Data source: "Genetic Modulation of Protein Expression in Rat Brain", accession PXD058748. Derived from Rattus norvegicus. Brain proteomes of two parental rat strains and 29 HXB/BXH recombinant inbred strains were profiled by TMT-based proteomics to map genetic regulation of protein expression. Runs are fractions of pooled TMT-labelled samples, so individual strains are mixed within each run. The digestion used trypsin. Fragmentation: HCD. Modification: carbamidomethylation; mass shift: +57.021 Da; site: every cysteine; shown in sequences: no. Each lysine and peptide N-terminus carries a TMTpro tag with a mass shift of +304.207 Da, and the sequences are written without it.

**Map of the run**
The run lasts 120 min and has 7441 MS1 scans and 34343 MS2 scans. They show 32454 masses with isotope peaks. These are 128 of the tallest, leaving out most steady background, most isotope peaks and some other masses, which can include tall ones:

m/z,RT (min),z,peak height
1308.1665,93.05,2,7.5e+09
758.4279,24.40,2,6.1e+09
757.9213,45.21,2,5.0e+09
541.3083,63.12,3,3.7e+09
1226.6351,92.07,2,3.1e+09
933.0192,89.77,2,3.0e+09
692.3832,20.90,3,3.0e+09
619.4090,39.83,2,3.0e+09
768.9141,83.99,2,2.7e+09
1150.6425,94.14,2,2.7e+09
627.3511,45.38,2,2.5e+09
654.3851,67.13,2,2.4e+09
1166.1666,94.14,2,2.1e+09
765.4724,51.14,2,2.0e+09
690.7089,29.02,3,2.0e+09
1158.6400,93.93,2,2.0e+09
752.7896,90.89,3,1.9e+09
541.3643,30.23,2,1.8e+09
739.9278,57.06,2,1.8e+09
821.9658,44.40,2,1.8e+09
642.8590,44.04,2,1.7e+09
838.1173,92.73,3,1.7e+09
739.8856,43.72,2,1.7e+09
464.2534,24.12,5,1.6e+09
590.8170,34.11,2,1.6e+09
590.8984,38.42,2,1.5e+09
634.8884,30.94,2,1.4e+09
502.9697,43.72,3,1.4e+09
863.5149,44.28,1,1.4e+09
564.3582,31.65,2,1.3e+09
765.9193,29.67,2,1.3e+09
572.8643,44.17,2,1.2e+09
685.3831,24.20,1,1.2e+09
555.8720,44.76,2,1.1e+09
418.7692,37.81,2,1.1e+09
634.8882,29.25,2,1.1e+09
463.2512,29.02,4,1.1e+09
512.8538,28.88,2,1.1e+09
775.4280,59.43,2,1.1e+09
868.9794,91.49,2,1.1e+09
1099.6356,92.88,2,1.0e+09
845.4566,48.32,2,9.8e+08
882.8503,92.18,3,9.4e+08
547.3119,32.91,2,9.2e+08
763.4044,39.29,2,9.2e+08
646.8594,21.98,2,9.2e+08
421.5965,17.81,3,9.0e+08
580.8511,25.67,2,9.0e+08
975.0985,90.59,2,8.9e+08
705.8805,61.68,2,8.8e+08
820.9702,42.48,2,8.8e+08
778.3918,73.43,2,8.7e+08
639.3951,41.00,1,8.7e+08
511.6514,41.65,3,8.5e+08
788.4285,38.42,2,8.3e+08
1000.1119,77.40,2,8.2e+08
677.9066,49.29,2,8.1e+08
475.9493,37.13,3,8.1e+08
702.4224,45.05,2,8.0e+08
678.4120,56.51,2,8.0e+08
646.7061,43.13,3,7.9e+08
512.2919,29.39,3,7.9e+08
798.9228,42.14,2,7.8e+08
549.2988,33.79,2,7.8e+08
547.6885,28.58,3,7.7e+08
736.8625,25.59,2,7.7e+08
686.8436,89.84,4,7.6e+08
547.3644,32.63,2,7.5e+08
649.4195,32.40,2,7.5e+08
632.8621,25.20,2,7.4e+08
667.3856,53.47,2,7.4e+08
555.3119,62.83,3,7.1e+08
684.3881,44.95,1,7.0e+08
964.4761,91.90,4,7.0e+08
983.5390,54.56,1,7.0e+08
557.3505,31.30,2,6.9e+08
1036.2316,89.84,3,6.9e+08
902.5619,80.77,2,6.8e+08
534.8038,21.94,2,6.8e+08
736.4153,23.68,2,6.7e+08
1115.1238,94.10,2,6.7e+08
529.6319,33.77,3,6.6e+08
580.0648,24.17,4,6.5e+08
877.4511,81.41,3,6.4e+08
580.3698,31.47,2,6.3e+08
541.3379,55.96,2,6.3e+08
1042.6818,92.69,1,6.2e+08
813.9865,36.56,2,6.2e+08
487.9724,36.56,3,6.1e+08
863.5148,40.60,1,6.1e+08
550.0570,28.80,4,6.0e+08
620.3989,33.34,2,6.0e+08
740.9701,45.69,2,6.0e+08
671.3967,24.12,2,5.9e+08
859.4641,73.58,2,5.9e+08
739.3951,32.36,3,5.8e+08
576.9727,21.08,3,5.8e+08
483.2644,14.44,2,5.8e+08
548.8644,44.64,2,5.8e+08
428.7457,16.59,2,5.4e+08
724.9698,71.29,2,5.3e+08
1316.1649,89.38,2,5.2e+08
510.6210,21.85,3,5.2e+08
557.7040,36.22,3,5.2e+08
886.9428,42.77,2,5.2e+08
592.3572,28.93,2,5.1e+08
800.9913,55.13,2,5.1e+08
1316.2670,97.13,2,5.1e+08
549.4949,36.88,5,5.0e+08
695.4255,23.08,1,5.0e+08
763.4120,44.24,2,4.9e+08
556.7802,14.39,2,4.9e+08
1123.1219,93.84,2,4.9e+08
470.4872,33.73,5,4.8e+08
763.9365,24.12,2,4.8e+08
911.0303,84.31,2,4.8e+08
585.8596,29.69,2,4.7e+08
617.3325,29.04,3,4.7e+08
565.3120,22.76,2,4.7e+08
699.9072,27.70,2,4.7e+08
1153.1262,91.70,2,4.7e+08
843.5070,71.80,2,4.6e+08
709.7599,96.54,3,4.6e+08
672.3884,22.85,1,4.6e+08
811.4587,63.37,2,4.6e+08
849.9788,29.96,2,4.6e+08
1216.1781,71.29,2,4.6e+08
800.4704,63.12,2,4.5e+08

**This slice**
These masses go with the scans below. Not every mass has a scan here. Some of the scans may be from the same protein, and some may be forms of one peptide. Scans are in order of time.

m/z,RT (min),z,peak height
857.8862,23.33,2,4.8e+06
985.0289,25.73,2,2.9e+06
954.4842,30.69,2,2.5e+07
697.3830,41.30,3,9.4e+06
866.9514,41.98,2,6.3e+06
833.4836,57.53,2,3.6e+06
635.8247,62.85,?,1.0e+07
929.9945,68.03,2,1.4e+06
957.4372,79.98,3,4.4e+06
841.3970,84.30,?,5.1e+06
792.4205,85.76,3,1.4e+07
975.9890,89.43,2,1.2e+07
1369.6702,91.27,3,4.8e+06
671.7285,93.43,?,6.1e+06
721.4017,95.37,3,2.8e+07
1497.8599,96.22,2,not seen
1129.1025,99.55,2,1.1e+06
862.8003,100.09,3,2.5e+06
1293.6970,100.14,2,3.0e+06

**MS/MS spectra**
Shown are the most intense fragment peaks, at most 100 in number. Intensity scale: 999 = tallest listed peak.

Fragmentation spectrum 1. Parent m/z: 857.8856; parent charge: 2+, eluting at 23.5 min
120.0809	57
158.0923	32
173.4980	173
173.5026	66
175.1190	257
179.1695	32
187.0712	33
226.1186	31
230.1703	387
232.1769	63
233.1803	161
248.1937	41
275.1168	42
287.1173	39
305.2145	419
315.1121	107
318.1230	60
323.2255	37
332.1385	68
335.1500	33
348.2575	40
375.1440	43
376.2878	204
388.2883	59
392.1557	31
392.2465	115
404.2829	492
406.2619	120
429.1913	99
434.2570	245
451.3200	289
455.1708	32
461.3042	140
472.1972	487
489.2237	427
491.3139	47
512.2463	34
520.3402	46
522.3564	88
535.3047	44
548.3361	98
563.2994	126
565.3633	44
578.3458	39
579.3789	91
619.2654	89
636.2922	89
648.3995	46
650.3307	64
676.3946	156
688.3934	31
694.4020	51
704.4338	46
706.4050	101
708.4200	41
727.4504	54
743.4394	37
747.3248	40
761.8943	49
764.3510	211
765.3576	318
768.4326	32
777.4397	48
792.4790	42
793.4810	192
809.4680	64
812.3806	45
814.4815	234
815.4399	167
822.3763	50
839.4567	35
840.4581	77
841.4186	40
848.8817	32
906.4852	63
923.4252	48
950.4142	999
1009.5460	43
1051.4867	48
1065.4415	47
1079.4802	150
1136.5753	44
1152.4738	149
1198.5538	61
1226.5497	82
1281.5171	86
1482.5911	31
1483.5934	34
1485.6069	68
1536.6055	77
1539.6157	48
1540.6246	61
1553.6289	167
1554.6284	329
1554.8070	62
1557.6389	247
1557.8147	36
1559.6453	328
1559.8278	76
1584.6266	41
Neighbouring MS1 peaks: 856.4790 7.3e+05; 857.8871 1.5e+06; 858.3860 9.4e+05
Top candidate: EESDGEQFPGCR (confident, 99%)
Source protein: Spondin-1 (Spon1, P35446)
Ion assignments: 950.4142 y(8), 472.1972 y(4)-NH3, 489.2237 y(4), 305.2145 cleaved tag, 765.3576 b(4), 175.1190 y(1), 434.2570 b(1), 764.3510 y(6), 1079.4802 b(7), 1152.4738 y(10), 563.2994 b(2), 406.2619 a(1), 315.1121 internal PGC, 619.2654 y(5)-NH3, 636.2922 y(5), 1281.5171 y(11), 1226.5497 b(8), 650.3307 b(3), 1198.5538 a(8), 318.1230 y(2)-NH3, 120.0809 immonium F, 822.3763 b(5), 1051.4867 a(7), 1065.4415 y(9), 535.3047 a(2), 375.1440 y(3)-NH3, 747.3248 y(6)-NH3, 335.1500 y(2), 848.8817 precursor-H2O²⁺, 158.0923 y(1)-NH3
Probably co-isolated: SVSQAETEGAK/2 at m/z 857.98, with 451.3200 y(1), 491.3139 b(2), 522.3564 y(2), 578.3458 b(3), 579.3789 y(3), 706.4050 b(4), 708.4200 y(4), 777.4397 b(5), 809.4680 y(5), 906.4852 b(6), 1009.5460 y(7), 1136.5753 b(8)

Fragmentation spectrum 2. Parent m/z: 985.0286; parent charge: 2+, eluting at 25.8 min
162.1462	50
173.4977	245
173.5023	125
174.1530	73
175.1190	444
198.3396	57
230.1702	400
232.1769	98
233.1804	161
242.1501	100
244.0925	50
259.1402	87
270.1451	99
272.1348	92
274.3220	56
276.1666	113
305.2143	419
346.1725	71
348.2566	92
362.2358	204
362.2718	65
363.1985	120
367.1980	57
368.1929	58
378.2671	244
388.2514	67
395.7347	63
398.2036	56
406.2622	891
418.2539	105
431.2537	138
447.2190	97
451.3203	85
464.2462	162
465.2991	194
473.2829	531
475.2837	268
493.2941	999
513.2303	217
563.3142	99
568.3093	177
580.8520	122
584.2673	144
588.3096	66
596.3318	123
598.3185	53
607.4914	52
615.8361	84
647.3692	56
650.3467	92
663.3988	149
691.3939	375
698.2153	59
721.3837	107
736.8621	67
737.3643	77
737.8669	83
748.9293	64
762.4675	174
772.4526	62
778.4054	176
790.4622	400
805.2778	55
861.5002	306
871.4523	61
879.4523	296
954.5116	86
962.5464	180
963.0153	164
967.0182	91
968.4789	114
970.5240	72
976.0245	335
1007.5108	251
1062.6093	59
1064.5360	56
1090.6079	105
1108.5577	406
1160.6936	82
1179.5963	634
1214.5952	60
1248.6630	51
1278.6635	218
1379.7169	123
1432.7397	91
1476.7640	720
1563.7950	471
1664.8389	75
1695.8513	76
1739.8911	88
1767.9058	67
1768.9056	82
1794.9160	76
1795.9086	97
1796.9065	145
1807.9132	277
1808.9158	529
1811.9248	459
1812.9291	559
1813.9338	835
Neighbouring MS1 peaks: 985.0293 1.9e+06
Top candidate: TSPTVATQTGASVTSTR (confident, 99%)
Source protein: Family with sequence similarity 117, member B (Fam117b, F1M8D5)
Ion assignments: 493.2941 b(2), 406.2622 b(1), 1476.7640 y(15), 1179.5963 y(12), 1563.7950 y(16), 175.1190 y(1), 305.2143 cleaved tag, 1108.5577 y(11), 790.4622 b(5), 691.3939 b(4), 976.0245 precursor-H2O²⁺, 861.5002 b(6), 879.4523 y(9), 475.2837 b(2)-H2O, 1007.5108 y(10), 378.2671 a(1), 1278.6635 y(13), 465.2991 a(2), 962.5464 b(7), 778.4054 y(8), 762.4675 a(5), 464.2462 y(4), 663.3988 a(4), 1379.7169 y(14), 363.1985 y(3), 276.1666 y(2), 721.3837 y(7), 1090.6079 b(8), 563.3142 y(5), 447.2190 y(4)-NH3, 650.3467 y(6), 259.1402 y(2)-NH3, 346.1725 y(3)-NH3, 772.4526 b(5)-H2O, 1062.6093 a(8), 598.3185 internal PTVATQ

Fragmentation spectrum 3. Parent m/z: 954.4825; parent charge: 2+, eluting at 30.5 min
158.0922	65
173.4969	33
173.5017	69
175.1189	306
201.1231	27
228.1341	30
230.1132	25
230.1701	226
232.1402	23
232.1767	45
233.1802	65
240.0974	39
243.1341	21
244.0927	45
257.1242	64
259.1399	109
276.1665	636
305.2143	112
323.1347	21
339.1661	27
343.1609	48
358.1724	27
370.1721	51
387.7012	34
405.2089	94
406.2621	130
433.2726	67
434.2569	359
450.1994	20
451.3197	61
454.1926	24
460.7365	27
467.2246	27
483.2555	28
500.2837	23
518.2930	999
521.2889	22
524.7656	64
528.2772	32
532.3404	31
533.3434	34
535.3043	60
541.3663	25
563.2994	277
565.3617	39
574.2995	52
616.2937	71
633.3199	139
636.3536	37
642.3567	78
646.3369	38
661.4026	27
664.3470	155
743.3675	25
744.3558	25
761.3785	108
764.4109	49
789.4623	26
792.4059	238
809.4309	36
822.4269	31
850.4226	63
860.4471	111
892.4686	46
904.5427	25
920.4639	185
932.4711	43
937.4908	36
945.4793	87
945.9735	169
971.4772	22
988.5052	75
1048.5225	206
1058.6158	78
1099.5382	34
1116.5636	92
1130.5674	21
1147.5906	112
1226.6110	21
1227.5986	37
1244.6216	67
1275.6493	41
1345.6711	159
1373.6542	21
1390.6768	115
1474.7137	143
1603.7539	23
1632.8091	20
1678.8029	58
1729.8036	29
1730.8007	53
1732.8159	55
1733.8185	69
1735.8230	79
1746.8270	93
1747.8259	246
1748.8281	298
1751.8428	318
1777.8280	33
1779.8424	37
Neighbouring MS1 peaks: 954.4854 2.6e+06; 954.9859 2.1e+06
Top candidate: EETQQQVQDLETR (confident, 99%)
Source protein: Homer protein homolog 3 (Homer3, Q9Z2X5)
Ion assignments: 518.2930 y(4), 276.1665 y(2), 434.2569 b(1), 175.1189 y(1), 563.2994 b(2), 792.4059 b(4), 1048.5225 b(6), 920.4639 b(5), 945.9735 precursor-NH3²⁺, 1345.6711 y(11), 664.3470 b(3), 1474.7137 y(12), 633.3199 y(5), 406.2621 a(1), 1390.6768 b(9), 305.2143 cleaved tag, 1147.5906 b(7), 860.4471 y(7), 259.1399 y(2)-NH3, 761.3785 y(6), 405.2089 y(3), 1116.5636 y(9), 945.4793 precursor-H2O²⁺, 988.5052 y(8), 616.2937 y(5)-NH3, 1244.6216 y(10), 158.0922 y(1)-NH3, 257.1242 internal QQ, 535.3043 a(2), 764.4109 a(4), 343.1609 internal VQD, 892.4686 a(5), 244.0927 internal QD, 1275.6493 b(8), 646.3369 b(3)-H2O, 636.3536 a(3), 1227.5986 y(10)-NH3, 1099.5382 y(9)-NH3, 228.1341 internal QV, 358.1724 internal TQQ, 230.1132 internal TQ, 743.3675 y(6)-H2O, 744.3558 y(6)-NH3, 500.2837 y(4)-H2O, 971.4772 y(8)-NH3, 1130.5674 b(7)-NH3, 1373.6542 b(9)-NH3, 243.1341 internal LE, 1226.6110 y(10)-H2O, 1632.8091 b(11)

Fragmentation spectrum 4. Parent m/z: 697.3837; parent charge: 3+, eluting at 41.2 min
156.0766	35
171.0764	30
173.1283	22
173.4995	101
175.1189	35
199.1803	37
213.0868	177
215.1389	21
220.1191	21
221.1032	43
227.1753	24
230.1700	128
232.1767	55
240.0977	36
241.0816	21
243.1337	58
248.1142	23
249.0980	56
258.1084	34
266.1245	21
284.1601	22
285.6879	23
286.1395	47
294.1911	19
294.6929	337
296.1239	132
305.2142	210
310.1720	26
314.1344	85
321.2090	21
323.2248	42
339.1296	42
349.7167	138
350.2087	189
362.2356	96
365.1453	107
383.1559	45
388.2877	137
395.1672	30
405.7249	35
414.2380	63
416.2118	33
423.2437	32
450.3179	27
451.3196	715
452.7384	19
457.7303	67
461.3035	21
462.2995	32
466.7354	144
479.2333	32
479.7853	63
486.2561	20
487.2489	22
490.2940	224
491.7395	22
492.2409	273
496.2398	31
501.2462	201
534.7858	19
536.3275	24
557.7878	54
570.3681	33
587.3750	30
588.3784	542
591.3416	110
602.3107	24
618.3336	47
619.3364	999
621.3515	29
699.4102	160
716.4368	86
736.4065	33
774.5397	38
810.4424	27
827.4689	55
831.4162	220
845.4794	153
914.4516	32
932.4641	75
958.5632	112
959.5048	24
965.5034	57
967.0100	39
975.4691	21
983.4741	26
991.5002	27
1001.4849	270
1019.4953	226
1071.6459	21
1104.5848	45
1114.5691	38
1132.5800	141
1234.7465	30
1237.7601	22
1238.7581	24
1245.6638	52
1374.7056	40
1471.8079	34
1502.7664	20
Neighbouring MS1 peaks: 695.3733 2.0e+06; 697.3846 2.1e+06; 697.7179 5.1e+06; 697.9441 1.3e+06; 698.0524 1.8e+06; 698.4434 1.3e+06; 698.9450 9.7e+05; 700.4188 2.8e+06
Top candidate: GQEPDTSLLEQHK (confident, 99%)
Source protein: Pre-B-cell leukemia transcription factor-interacting protein 1 (Pbxip1, A2VD12)
Ion assignments: 619.3364 b(3), 451.3196 y(1), 588.3784 y(2), 294.6929 y(2)²⁺, 1001.4849 b(7)-H2O, 1019.4953 b(7), 490.2940 b(2), 831.4162 b(5), 305.2142 cleaved tag, 350.2087 y(3)-NH3²⁺, 213.0868 internal PD, 699.4102 y(3)-NH3, 845.4794 y(4), 1132.5800 b(8), 296.1239 internal PDT-H2O, 958.5632 y(5), 591.3416 a(3), 362.2356 b(1), 716.4368 y(3), 314.1344 internal PDT, 932.4641 b(6), 479.7853 y(5)²⁺, 414.2380 y(4)-H2O²⁺, 243.1337 internal LE, 827.4689 y(4)-H2O, 1245.6638 b(9), 1104.5848 a(8), 1374.7056 b(10), 1114.5691 b(8)-H2O, 199.1803 internal LL-CO, 240.0977 internal QE-H2O, 1471.8079 y(10), 258.1084 internal QE, 736.4065 y(10)²⁺, 570.3681 y(2)-H2O, 914.4516 b(6)-H2O, 423.2437 y(4)²⁺, 462.2995 a(2), 395.1672 internal EQH, 991.5002 a(7), 536.3275 y(6)²⁺, 227.1753 internal LL, 602.3107 b(3)-NH3, 215.1389 internal LE-CO, 1071.6459 y(6), 266.1245 internal QH, 1502.7664 b(11)

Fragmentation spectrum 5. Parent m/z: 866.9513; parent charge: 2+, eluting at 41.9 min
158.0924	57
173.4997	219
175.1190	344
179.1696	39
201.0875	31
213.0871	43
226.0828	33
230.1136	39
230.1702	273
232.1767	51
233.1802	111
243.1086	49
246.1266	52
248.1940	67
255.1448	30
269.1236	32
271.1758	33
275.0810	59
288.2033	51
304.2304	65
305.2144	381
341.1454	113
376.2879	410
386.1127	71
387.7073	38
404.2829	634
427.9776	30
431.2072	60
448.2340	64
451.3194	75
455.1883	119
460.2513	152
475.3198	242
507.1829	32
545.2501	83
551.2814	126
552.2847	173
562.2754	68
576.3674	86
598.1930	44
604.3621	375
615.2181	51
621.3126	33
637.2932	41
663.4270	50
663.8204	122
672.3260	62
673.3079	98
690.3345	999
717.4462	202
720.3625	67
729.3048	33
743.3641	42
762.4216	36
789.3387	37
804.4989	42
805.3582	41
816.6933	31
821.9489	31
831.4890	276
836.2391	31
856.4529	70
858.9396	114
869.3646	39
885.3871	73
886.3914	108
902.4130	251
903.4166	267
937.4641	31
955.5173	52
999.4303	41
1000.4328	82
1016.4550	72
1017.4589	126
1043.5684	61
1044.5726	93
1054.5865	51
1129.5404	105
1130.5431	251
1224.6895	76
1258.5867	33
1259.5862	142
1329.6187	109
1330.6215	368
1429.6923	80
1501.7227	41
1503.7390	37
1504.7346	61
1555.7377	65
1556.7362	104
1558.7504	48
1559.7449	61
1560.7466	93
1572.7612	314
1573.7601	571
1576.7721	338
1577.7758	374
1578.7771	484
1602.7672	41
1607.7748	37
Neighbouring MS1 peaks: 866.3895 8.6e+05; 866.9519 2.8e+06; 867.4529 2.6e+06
Top candidate: VAELNPDQNCIR (confident, 99%)
Source protein: Sulfide:quinone oxidoreductase, mitochondrial (Sqor, A0A9K3Y7D1)
Ion assignments: 690.3345 y(5), 404.2829 b(1), 376.2879 a(1), 305.2144 cleaved tag, 604.3621 b(3), 175.1190 y(1), 831.4890 b(5), 903.4166 y(7) 13C, 902.4130 y(7), 475.3198 b(2), 717.4462 b(4), 455.1883 internal NPDQ, 341.1454 internal PDQ, 1329.6187 y(11), 1129.5404 y(9), 673.3079 y(5)-NH3, 576.3674 a(3), 545.2501 y(4)-NH3, 885.3871 y(7)-NH3, 1016.4550 y(8), 562.2754 y(4), 448.2340 y(3), 1043.5684 b(7), 431.2072 y(3)-NH3, 158.0924 y(1)-NH3, 288.2033 y(2), 615.2181 internal PDQNC, 999.4303 y(8)-NH3, 805.3582 y(6), 1258.5867 y(10), 271.1758 y(2)-NH3

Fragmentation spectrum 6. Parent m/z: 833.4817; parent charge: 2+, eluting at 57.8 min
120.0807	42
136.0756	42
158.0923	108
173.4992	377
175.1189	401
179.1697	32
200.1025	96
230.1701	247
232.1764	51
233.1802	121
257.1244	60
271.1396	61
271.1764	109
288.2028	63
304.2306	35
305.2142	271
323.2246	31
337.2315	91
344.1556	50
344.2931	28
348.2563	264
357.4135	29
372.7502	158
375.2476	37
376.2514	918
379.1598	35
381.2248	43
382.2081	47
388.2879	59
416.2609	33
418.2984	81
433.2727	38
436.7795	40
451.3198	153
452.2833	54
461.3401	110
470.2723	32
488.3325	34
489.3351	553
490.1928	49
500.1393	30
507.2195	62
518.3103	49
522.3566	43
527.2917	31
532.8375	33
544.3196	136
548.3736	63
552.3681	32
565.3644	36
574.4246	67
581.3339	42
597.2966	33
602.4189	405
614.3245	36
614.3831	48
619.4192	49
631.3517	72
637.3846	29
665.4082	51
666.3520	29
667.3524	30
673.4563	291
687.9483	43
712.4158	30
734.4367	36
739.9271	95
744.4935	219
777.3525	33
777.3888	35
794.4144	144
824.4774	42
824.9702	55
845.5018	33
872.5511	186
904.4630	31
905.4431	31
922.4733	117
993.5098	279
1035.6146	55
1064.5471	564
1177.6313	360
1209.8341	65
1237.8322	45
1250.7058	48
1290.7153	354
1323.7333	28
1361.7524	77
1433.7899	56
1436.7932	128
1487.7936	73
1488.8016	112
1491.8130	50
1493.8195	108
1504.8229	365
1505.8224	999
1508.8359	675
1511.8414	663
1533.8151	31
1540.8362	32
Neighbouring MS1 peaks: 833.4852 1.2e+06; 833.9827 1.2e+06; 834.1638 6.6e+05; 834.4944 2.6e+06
Top candidate: ALIAAQYSGAQIR (confident, 99%)
Source protein: Elongation factor 1-gamma (Eef1g, Q68FR6)
Ion assignments: 376.2514 b(1), 1064.5471 y(10), 489.3351 b(2), 602.4189 b(3), 175.1189 y(1), 1177.6313 y(11), 1290.7153 y(12), 673.4563 b(4), 993.5098 y(9), 305.2142 cleaved tag, 348.2563 a(1), 744.4935 b(5), 872.5511 b(6), 794.4144 y(7), 544.3196 y(5), 922.4733 y(8), 461.3401 a(2), 271.1764 y(2)-NH3, 158.0923 y(1)-NH3, 200.1025 internal AQ, 631.3517 y(6), 574.4246 a(3), 288.2028 y(2), 271.1396 internal AAQ, 257.1244 internal GAQ, 824.9702 precursor-NH3²⁺, 1035.6146 b(7), 344.1556 internal SGAQ, 1250.7058 b(10), 824.4774 precursor-H2O²⁺, 136.0756 immonium Y, 614.3245 y(6)-NH3, 777.3888 y(7)-NH3, 379.1598 internal QYS, 416.2609 y(3), 470.2723 y(4)-NH3, 904.4630 y(8)-H2O, 527.2917 y(5)-NH3, 905.4431 y(8)-NH3

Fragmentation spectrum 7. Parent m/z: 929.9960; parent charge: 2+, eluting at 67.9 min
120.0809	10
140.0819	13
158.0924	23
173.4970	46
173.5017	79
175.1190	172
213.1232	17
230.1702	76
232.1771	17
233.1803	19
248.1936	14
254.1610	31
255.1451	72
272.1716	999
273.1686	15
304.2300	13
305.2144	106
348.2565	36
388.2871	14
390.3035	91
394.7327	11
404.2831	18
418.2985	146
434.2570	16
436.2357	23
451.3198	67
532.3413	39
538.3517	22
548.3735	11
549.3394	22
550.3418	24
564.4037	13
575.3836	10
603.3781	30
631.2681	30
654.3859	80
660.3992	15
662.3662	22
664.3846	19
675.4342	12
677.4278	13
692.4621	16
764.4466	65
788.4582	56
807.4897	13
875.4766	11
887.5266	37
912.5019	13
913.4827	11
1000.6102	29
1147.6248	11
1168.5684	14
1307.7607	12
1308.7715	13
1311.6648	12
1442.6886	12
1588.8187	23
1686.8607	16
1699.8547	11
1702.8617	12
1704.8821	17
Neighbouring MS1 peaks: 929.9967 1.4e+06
Top candidate: LNAGQVLLDEDDPR (confident, 99%)
Source protein: Serine/threonine-protein kinase SMG1 (Smg1, A0A8I6GK52)
Ion assignments: 272.1716 y(2), 175.1190 y(1), 418.2985 b(1), 305.2144 cleaved tag, 390.3035 a(1), 255.1451 y(2)-NH3, 788.4582 b(5), 532.3413 b(2), 887.5266 b(6), 254.1610 y(2)-H2O, 603.3781 b(3), 631.2681 y(5), 1000.6102 b(7), 158.0924 y(1)-NH3, 660.3992 b(4), 575.3836 a(3)

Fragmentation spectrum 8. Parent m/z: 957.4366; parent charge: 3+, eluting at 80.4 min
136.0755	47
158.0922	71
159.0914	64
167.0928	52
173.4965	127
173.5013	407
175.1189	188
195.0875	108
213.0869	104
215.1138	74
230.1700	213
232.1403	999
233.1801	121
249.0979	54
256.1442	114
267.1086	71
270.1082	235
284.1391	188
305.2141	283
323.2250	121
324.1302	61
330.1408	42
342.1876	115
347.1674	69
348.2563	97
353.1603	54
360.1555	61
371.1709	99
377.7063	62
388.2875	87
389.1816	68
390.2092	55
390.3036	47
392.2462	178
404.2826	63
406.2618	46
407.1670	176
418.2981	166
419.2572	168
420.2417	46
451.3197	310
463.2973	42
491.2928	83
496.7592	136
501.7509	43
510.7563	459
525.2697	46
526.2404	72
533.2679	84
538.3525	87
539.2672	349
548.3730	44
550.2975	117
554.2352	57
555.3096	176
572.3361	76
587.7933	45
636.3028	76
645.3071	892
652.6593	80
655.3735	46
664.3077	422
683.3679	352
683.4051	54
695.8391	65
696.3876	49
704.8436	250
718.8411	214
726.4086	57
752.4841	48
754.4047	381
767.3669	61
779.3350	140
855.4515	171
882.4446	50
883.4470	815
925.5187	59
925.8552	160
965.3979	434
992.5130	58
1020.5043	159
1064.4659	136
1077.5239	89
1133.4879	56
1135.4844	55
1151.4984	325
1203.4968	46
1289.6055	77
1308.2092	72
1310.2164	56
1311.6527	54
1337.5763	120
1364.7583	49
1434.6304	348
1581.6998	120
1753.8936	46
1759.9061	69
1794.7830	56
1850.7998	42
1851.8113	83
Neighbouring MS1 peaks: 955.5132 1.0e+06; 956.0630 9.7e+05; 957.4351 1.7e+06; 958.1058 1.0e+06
Top candidate: SYQAEHGPDFPWSVGEDMSVDGR (confident, 99%)
Source protein: Phosphatidylserine lipase ABHD16A (Abhd16a, Q6MG55)
Ion assignments: 232.1403 y(2), 645.3071 b(9)²⁺, 883.4470 b(5), 510.7563 b(6)²⁺, 965.3979 y(9), 664.3077 y(6), 754.4047 b(4), 683.3679 b(3), 539.2672 b(7)²⁺, 1434.6304 y(13), 1151.4984 y(11), 305.2141 cleaved tag, 270.1082 internal GPD, 718.8411 b(10)²⁺, 175.1189 y(1), 284.1391 internal PW, 392.2462 b(1), 407.1670 internal HGPD, 555.3096 b(2), 855.4515 a(5), 1020.5043 b(6), 779.3350 y(7), 1064.4659 y(10), 1337.5763 y(12), 1581.6998 y(14), 256.1442 internal PW-CO, 195.0875 internal HG, 213.0869 internal PD, 371.1709 internal PWS, 1077.5239 b(7), 533.2679 y(5), 1851.8113 y(17) 13C, 1289.6055 b(9), 636.3028 b(9)-H2O²⁺, 215.1138 y(2)-NH3, 158.0922 y(1)-NH3, 267.1086 internal EH, 347.1674 y(3), 159.0914 immonium W, 360.1555 internal PDF, 767.3669 b(11)²⁺, 324.1302 internal EHG, 992.5130 a(6), 726.4086 a(4), 1133.4879 y(11)-H2O, 249.0979 internal EH-H2O, 353.1603 internal PWS-H2O, 167.0928 internal HG-CO, 136.0755 immonium Y, 655.3735 a(3), 587.7933 b(8)²⁺, 501.7509 b(6)-H2O²⁺, 330.1408 y(3)-NH3, 1850.7998 y(17)

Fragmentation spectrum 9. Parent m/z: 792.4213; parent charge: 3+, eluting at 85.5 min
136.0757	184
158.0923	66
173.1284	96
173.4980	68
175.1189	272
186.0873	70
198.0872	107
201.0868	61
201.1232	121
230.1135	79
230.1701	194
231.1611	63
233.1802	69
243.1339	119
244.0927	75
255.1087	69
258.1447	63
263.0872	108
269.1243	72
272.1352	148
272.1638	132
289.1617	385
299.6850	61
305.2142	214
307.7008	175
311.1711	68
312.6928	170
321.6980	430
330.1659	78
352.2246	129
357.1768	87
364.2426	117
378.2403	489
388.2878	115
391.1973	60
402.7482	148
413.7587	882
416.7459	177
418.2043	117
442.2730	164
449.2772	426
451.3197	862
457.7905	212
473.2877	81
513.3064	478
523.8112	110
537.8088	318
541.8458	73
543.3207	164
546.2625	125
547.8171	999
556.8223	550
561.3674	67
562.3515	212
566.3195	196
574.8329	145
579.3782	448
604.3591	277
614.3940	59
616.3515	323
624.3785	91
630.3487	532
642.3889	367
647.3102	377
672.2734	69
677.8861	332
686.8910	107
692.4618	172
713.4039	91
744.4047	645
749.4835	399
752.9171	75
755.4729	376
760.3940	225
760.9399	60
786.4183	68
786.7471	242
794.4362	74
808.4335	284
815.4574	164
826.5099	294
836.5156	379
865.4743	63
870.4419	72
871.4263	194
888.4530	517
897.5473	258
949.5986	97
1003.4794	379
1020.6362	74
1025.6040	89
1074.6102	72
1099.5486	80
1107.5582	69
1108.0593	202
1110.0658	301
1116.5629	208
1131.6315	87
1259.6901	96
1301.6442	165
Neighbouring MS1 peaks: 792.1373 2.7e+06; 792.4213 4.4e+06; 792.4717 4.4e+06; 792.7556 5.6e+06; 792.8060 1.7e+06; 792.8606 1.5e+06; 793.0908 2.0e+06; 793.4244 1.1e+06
Top candidate: RIEELEGQLDQLTQENR (confident, 99%)
Source protein: IQ motif and Sec7 domain ArfGEF 2 (Iqsec2, A0A8I6GKX8)
Ion assignments: 744.4047 b(10)²⁺, 630.3487 b(8)²⁺, 888.4530 y(7), 289.1617 y(2), 1003.4794 y(8), 647.3102 y(5), 677.8861 b(9)-H2O²⁺, 537.8088 b(6)²⁺, 808.4335 b(11)²⁺, 175.1189 y(1), 786.7471 precursor-NH3³⁺, 760.3940 y(6), 305.2142 cleaved tag, 1116.5629 y(9), 566.3195 b(7)²⁺, 871.4263 y(7)-NH3, 416.7459 b(4)²⁺, 1301.6442 y(11), 815.4574 b(4)-NH3, 272.1352 y(2)-NH3, 352.2246 b(3)²⁺, 546.2625 y(4), 418.2043 y(3), 686.8910 b(9)²⁺, 1259.6901 b(8), 1131.6315 b(7), 357.1768 internal QLD, 473.2877 b(5)²⁺, 1074.6102 b(6), 870.4419 y(7)-H2O, 786.4183 precursor-H2O³⁺, 158.0923 y(1)-NH3, 231.1611 b(1)²⁺

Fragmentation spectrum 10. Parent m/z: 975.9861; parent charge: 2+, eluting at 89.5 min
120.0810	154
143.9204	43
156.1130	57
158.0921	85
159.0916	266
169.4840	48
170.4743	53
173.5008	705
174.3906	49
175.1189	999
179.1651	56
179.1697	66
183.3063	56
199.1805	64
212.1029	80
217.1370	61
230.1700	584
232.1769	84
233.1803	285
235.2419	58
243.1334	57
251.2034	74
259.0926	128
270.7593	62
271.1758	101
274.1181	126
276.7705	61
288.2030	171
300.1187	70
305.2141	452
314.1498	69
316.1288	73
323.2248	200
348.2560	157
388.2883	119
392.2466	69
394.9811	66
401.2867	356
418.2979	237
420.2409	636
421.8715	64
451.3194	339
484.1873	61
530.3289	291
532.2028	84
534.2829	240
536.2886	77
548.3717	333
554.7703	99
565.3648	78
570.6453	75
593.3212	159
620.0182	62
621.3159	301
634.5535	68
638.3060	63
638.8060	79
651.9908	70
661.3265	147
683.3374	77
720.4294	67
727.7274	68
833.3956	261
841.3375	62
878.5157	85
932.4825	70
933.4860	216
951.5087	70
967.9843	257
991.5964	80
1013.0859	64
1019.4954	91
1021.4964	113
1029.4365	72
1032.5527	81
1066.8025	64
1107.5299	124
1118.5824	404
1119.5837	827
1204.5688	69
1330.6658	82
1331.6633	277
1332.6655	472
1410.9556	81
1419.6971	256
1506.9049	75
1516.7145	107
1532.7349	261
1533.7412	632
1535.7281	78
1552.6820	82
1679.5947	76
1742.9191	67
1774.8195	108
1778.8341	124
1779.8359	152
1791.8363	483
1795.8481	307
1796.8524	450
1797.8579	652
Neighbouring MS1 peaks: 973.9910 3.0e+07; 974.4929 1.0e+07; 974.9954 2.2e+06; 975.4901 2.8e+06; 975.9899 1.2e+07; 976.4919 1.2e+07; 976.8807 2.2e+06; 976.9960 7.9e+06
Top candidate: DNSPDSVSWEELLR (confident, 99%)
Source protein: Pre-B-cell leukemia transcription factor-interacting protein 1 (Pbxip1, A2VD12)
Ion assignments: 175.1189 y(1), 420.2409 b(1), 305.2141 cleaved tag, 1118.5824 y(9), 401.2867 y(3), 621.3159 b(3), 530.3289 y(4), 159.0916 immonium W, 833.3956 b(5), 534.2829 b(2), 288.2030 y(2), 593.3212 a(3), 271.1758 y(2)-NH3, 1019.4954 b(7), 158.0921 y(1)-NH3, 532.2028 internal SWEE, 1330.6658 y(11), 300.1187 internal SPD, 932.4825 y(7), 392.2466 a(1)

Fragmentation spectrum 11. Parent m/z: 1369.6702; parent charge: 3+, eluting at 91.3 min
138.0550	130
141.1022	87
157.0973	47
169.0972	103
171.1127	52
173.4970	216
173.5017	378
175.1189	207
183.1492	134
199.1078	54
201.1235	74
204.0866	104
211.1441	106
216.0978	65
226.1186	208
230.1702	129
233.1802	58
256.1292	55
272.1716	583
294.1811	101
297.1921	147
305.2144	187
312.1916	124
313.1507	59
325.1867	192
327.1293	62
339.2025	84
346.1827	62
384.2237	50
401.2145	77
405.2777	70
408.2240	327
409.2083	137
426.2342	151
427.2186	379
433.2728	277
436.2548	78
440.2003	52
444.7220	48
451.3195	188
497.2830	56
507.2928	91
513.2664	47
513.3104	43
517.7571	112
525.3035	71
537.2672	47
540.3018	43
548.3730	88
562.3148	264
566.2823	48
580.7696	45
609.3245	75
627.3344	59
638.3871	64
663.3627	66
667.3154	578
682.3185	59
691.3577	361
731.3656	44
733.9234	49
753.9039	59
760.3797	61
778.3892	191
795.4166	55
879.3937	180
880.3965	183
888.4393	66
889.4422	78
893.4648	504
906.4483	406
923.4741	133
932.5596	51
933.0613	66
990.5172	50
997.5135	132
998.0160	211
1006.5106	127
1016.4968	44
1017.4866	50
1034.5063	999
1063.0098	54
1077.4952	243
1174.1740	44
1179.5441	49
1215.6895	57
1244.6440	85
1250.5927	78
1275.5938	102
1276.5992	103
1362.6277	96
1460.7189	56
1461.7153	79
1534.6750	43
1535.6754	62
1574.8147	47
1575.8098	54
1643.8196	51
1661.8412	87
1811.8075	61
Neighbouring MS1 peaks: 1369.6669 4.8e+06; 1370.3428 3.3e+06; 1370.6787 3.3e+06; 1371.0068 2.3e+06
Top candidate: QEESQQPLTDLSPAGVTVLGAFGDSPTPTPDHEEPR (fairly confident, 90%)
Source protein: PILR alpha-associated neural protein (Pianp, Q5U2P6)
Ion assignments: 1034.5063 b(6), 272.1716 y(2), 667.3154 y(5), 906.4483 b(5), 427.2186 internal PLTD, 691.3577 b(3), 433.2728 b(1), 562.3148 b(2), 1077.4952 y(9), 226.1186 internal QP, 175.1189 y(1), 325.1867 internal PAGV, 778.3892 b(4), 305.2144 cleaved tag, 880.3965 y(7) 13C, 879.3937 y(7), 426.2342 internal PAGVT, 183.1492 internal PL-CO, 1006.5106 a(6), 312.1916 internal PLT, 211.1441 internal PL, 1276.5992 y(11) 13C, 169.0972 internal PA, 1275.5938 y(11), 294.1811 internal PLT-H2O, 1362.6277 y(12), 141.1022 internal PA-CO, 1244.6440 b(8), 339.2025 internal QPL, 1461.7153 b(10) 13C, 401.2145 y(3), 201.1235 internal LS, 525.3035 internal PAGVTV, 405.2777 a(1), 663.3627 a(3), 888.4393 b(5)-H2O, 216.0978 internal SQ, 1535.6754 y(14) 13C, 760.3797 b(4)-H2O, 313.1507 internal SPAG, 627.3344 internal PLTDLS, 1460.7189 b(10), 256.1292 internal SPA, 199.1078 internal PT, 171.1127 internal LG, 440.2003 y(7)²⁺, 1643.8196 b(12)-NH3, 1017.4866 b(6)-NH3, 157.0973 internal GV, 580.7696 y(10)-H2O²⁺, 1016.4968 b(6)-H2O, 540.3018 internal PLTDL, 1534.6750 y(14)

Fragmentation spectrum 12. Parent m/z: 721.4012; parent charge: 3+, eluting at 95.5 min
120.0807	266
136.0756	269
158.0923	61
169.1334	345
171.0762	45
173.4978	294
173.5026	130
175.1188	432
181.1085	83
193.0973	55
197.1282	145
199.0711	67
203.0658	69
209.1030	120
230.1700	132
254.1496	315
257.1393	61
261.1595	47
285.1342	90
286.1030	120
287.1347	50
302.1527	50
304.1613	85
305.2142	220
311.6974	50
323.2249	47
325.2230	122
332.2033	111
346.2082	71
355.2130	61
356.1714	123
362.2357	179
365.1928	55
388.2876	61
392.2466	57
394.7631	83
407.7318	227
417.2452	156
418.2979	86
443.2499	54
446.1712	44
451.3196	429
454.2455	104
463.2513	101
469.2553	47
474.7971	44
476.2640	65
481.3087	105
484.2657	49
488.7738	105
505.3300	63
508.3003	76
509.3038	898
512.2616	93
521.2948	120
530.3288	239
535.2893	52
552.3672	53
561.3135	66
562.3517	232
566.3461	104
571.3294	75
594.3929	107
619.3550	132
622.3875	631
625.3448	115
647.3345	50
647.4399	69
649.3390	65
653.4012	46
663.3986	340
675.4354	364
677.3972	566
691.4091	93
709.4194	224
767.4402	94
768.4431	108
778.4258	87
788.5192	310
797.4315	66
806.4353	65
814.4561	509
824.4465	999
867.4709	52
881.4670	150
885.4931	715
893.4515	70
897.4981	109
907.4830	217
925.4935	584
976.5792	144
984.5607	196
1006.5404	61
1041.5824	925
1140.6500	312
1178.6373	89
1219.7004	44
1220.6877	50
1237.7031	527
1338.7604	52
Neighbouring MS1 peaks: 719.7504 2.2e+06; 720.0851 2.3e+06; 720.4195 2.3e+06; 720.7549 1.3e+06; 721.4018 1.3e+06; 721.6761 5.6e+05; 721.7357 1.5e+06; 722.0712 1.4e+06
Top candidate: GFLSDTPVGVAHFILER (confident, 99%)
Source protein: IQ motif and Sec7 domain ArfGEF 2 (Iqsec2, A0A8I6GKX8)
Ion assignments: 824.4465 b(5), 1041.5824 y(9), 509.3038 b(2), 885.4931 y(7), 622.3875 b(3), 925.4935 b(6), 677.3972 y(5), 1237.7031 y(11), 814.4561 y(6), 175.1188 y(1), 169.1334 internal PV-CO, 254.1496 internal PVG, 1140.6500 y(10), 120.0807 immonium F, 530.3288 y(4), 407.7318 y(6)²⁺, 709.4194 b(4), 305.2142 cleaved tag, 907.4830 b(6)-H2O, 984.5607 y(8), 362.2357 b(1), 417.2452 y(3), 197.1282 internal PV, 619.3550 y(11)²⁺, 356.1714 internal AHF, 209.1030 internal AH, 521.2948 y(9)²⁺, 897.4981 a(6), 594.3929 a(3), 481.3087 a(2), 691.4091 b(4)-H2O, 285.1342 internal HF, 1178.6373 b(9), 304.1613 y(2), 181.1085 internal AH-CO, 203.0658 internal SD, 561.3135 internal PVGVAH, 797.4315 y(6)-NH3, 806.4353 b(5)-H2O, 158.0923 y(1)-NH3, 257.1393 internal HF-CO, 365.1928 internal GVAH, 443.2499 y(7)²⁺, 1338.7604 y(12), 287.1347 y(2)-NH3, 1220.6877 y(11)-NH3, 484.2657 y(8)-NH3²⁺, 469.2553 internal AHFI, 261.1595 internal FL, 1219.7004 y(11)-H2O

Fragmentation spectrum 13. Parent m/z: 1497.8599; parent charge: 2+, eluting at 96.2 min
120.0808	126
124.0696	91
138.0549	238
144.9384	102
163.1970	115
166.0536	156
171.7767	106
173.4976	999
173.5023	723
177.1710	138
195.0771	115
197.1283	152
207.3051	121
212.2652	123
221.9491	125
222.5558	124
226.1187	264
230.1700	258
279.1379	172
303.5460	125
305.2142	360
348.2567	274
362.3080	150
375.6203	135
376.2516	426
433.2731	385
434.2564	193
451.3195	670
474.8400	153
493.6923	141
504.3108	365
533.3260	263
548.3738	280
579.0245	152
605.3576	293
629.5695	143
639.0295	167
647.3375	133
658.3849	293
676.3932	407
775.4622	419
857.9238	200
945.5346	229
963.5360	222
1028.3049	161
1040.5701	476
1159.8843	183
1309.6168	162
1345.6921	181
Top candidate: AGATAVSTPLTNVQILLPVGEPVTSVR (fairly confident, 90%)
Source protein: FCH and mu domain containing endocytic adaptor 1 (Fcho1, D3ZIM5)
Ion assignments: 1040.5701 y(10), 376.2516 b(1), 775.4622 b(6), 676.3932 b(5), 433.2731 b(2), 504.3108 b(3), 305.2142 cleaved tag, 658.3849 y(6), 605.3576 b(4), 348.2567 a(1), 945.5346 b(8)-H2O, 963.5360 b(8)

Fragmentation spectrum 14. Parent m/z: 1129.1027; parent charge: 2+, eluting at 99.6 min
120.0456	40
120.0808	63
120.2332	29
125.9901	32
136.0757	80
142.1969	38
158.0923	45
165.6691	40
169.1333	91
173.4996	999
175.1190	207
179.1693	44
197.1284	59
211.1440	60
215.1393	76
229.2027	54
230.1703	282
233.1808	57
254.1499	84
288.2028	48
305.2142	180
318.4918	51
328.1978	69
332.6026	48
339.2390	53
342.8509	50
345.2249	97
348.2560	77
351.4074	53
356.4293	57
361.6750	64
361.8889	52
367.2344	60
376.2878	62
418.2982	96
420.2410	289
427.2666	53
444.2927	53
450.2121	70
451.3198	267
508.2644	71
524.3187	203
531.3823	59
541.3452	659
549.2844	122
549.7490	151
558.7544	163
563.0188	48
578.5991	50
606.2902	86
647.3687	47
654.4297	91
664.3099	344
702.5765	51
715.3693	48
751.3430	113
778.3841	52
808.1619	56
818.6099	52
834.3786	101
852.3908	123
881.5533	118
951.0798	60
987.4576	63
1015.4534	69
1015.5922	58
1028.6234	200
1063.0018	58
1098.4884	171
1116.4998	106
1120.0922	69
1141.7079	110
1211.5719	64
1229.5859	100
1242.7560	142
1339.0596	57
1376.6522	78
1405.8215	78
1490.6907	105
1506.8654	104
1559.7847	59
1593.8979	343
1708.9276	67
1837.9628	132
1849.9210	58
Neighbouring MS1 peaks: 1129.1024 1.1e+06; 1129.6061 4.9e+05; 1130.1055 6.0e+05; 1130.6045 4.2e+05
Top candidate: DEDSTYTLFNLIPVGLR (confident, 99%)
Source protein: Fibroblast growth factor 13 (Fgf13, Q9ERW3)
Ion assignments: 541.3452 y(5), 664.3099 b(3), 1593.8979 y(14), 420.2410 b(1), 175.1190 y(1), 524.3187 y(5)-NH3, 1028.6234 y(9), 305.2142 cleaved tag, 1098.4884 b(7)-H2O, 1242.7560 y(11), 1837.9628 y(16), 852.3908 b(5), 549.2844 b(2), 881.5533 y(8), 751.3430 b(4), 1141.7079 y(10), 1116.4998 b(7), 1490.6907 b(10), 1506.8654 y(13), 834.3786 b(5)-H2O, 1229.5859 b(8), 345.2249 y(3), 169.1333 internal PV-CO, 654.4297 y(6), 254.1499 internal PVG, 136.0757 immonium Y, 1376.6522 b(9), 1405.8215 y(12), 215.1393 internal TL, 1120.0922 precursor-H2O²⁺, 1015.4534 b(6), 328.1978 y(3)-NH3, 1708.9276 y(15), 1211.5719 b(8)-H2O, 987.4576 a(6), 120.0808 immonium F, 211.1440 internal IP, 367.2344 internal IPVG, 197.1284 internal PV, 444.2927 y(4), 427.2666 y(4)-NH3, 288.2028 y(2), 158.0923 y(1)-NH3

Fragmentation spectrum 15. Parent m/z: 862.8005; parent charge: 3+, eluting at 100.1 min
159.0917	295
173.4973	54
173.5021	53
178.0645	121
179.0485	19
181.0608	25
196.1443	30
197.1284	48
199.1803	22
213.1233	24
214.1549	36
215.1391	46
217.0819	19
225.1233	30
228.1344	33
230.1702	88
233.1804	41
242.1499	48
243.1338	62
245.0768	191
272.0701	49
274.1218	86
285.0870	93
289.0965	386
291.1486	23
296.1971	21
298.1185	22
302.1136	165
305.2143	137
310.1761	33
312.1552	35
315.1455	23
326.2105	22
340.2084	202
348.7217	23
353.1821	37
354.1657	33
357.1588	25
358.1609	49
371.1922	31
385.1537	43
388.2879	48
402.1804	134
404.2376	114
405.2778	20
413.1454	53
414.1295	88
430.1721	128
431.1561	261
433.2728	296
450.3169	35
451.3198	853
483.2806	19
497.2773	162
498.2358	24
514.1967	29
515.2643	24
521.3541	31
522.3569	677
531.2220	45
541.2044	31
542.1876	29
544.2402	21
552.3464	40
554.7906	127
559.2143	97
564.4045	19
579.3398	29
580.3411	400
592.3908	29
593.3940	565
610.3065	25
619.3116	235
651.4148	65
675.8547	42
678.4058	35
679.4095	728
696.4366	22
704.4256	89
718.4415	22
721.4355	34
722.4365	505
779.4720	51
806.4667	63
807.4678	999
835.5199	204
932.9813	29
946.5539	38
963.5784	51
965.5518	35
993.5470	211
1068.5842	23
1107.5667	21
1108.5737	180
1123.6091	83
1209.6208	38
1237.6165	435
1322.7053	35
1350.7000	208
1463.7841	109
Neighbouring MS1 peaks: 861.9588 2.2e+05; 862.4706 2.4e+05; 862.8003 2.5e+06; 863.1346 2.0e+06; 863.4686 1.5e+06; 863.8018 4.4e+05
Top candidate: QFVQWDELLCQLEAAK (confident, 99%)
Source protein: Dynactin 3-like 1 (Dctn3, A0A8I6ACK1)
Ion assignments: 807.4678 b(4), 451.3198 y(1), 679.4095 b(3), 522.3569 y(2), 593.3940 y(3), 722.4365 y(4), 1237.6165 b(7), 580.3411 b(2), 289.0965 internal CQ, 433.2728 b(1), 159.0917 immonium W, 431.1561 internal WDE, 993.5470 b(5), 1350.7000 b(8), 835.5199 y(5), 245.0768 internal DE, 1108.5737 b(6), 302.1136 internal WD, 305.2143 cleaved tag, 402.1804 internal LCQ, 430.1721 internal QWD, 1463.7841 b(9), 559.2143 internal QWDE, 704.4256 y(4)-H2O, 274.1218 internal LC, 1123.6091 y(7), 651.4148 a(3), 243.1338 internal EL, 413.1454 internal WDE-H2O, 779.4720 a(4), 963.5784 y(6), 358.1609 internal DEL, 242.1499 internal QL, 215.1391 internal EL-CO, 531.2220 internal CQLE, 552.3464 a(2), 946.5539 y(6)-NH3, 1209.6208 a(7), 353.1821 internal QLE-H2O, 214.1549 internal QL-CO, 1322.7053 a(8), 965.5518 a(5), 228.1344 internal VQ, 371.1922 internal QLE, 225.1233 internal EL-H2O, 515.2643 internal LLCQ, 315.1455 internal QW, 544.2402 internal WDEL, 405.2778 a(1), 217.0819 internal DE-CO

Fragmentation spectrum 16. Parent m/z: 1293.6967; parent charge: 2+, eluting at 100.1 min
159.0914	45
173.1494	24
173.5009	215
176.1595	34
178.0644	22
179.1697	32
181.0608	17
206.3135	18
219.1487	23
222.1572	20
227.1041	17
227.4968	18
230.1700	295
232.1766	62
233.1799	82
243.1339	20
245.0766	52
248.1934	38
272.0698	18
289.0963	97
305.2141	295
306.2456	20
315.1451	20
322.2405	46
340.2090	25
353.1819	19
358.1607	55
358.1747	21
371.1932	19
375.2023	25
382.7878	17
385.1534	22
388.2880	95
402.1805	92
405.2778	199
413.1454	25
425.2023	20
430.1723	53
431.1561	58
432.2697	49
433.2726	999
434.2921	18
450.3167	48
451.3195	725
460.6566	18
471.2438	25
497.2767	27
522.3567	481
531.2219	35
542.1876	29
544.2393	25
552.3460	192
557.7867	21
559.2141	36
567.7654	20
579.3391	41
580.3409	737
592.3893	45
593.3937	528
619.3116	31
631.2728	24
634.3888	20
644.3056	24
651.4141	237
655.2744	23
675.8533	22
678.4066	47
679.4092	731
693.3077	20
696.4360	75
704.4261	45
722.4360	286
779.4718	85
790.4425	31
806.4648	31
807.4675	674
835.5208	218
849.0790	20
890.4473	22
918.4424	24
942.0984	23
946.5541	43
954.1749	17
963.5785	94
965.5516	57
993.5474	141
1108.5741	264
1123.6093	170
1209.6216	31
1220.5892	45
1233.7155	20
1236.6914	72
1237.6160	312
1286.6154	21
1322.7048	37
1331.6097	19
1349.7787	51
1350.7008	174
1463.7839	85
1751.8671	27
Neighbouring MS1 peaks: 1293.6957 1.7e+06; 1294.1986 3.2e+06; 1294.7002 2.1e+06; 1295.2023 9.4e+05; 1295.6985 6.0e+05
The same neutral mass as scan 15, in a different charge state and at about the same time. Shared peaks include that scan's b(9), y(1), y(2), y(3), y(4), y(5), y(6) and y(7).
Top candidate: QFVQWDELLCQLEAAK (confident, 99%)
Source protein: Dynactin 3-like 1 (Dctn3, A0A8I6ACK1)
Ion assignments: 433.2726 b(1), 580.3409 b(2), 679.4092 b(3), 451.3195 y(1), 807.4675 b(4), 593.3937 y(3), 522.3567 y(2), 1237.6160 b(7), 305.2141 cleaved tag, 722.4360 y(4), 1108.5741 b(6), 651.4141 a(3), 835.5208 y(5), 405.2778 a(1), 552.3460 a(2), 1350.7008 b(8), 1123.6093 y(7), 993.5474 b(5), 289.0963 internal CQ, 963.5785 y(6), 402.1805 internal LCQ, 779.4718 a(4), 1463.7839 b(9), 1236.6914 y(8), 431.1561 internal WDE, 965.5516 a(5), 358.1607 internal DEL, 430.1723 internal QWD, 245.0766 internal DE, 1349.7787 y(9), 1220.5892 b(7)-NH3, 704.4261 y(4)-H2O, 159.0914 immonium W, 946.5541 y(6)-NH3, 1322.7048 a(8), 559.2141 internal QWDE, 531.2219 internal CQLE, 1209.6216 a(7), 790.4425 b(4)-NH3, 1751.8671 b(11), 471.2438 internal DELL, 413.1454 internal WDE-H2O, 375.2023 internal FVQ, 544.2393 internal WDEL, 243.1339 internal EL, 315.1451 internal QW, 353.1819 internal QLE-H2O, 371.1932 internal QLE, 434.2921 y(1)-NH3

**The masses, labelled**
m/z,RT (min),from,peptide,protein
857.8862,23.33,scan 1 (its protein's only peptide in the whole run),EESDGEQFPGCR,Spon1 (rests on one peptide)
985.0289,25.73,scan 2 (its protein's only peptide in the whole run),TSPTVATQTGASVTSTR,Fam117b (rests on one peptide)
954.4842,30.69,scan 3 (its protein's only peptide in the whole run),EETQQQVQDLETR,Homer3 (rests on one peptide)
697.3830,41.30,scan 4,GQEPDTSLLEQHK,Pbxip1
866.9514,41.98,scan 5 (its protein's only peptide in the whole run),VAELNPDQNCIR,Sqor (rests on one peptide)
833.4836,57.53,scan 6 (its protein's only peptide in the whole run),ALIAAQYSGAQIR,Eef1g (rests on one peptide)
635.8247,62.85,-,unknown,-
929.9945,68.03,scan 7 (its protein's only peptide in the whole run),LNAGQVLLDEDDPR,Smg1 (rests on one peptide)
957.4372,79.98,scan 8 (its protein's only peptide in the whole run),SYQAEHGPDFPWSVGEDMSVDGR,Abhd16a (rests on one peptide)
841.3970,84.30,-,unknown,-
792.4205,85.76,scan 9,RIEELEGQLDQLTQENR,Iqsec2
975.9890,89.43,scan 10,DNSPDSVSWEELLR,Pbxip1
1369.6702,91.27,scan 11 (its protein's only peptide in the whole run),QEESQQPLTDLSPAGVTVLGAFGDSPTPTPDHEEPR,Pianp (rests on one peptide)
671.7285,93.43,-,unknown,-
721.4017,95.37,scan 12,GFLSDTPVGVAHFILER,Iqsec2
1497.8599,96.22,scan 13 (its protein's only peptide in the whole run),AGATAVSTPLTNVQILLPVGEPVTSVR,Fcho1 (rests on one peptide)
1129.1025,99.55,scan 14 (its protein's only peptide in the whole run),DEDSTYTLFNLIPVGLR,Fgf13 (rests on one peptide)
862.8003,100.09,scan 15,QFVQWDELLCQLEAAK,Dctn3
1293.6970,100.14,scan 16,QFVQWDELLCQLEAAK,Dctn3

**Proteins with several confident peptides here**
- Scans 4 and 10: 2 peptides of Pre-B-cell leukemia transcription factor-interacting protein 1 (Pbxip1, A2VD12). These scans cover residues 369-381 and 557-570 of its 722 residues.
- Scans 9 and 12: 2 peptides of IQ motif and Sec7 domain ArfGEF 2 (Iqsec2, A0A8I6GKX8). These scans cover residues 43-59 and 779-795 of its 1488 residues.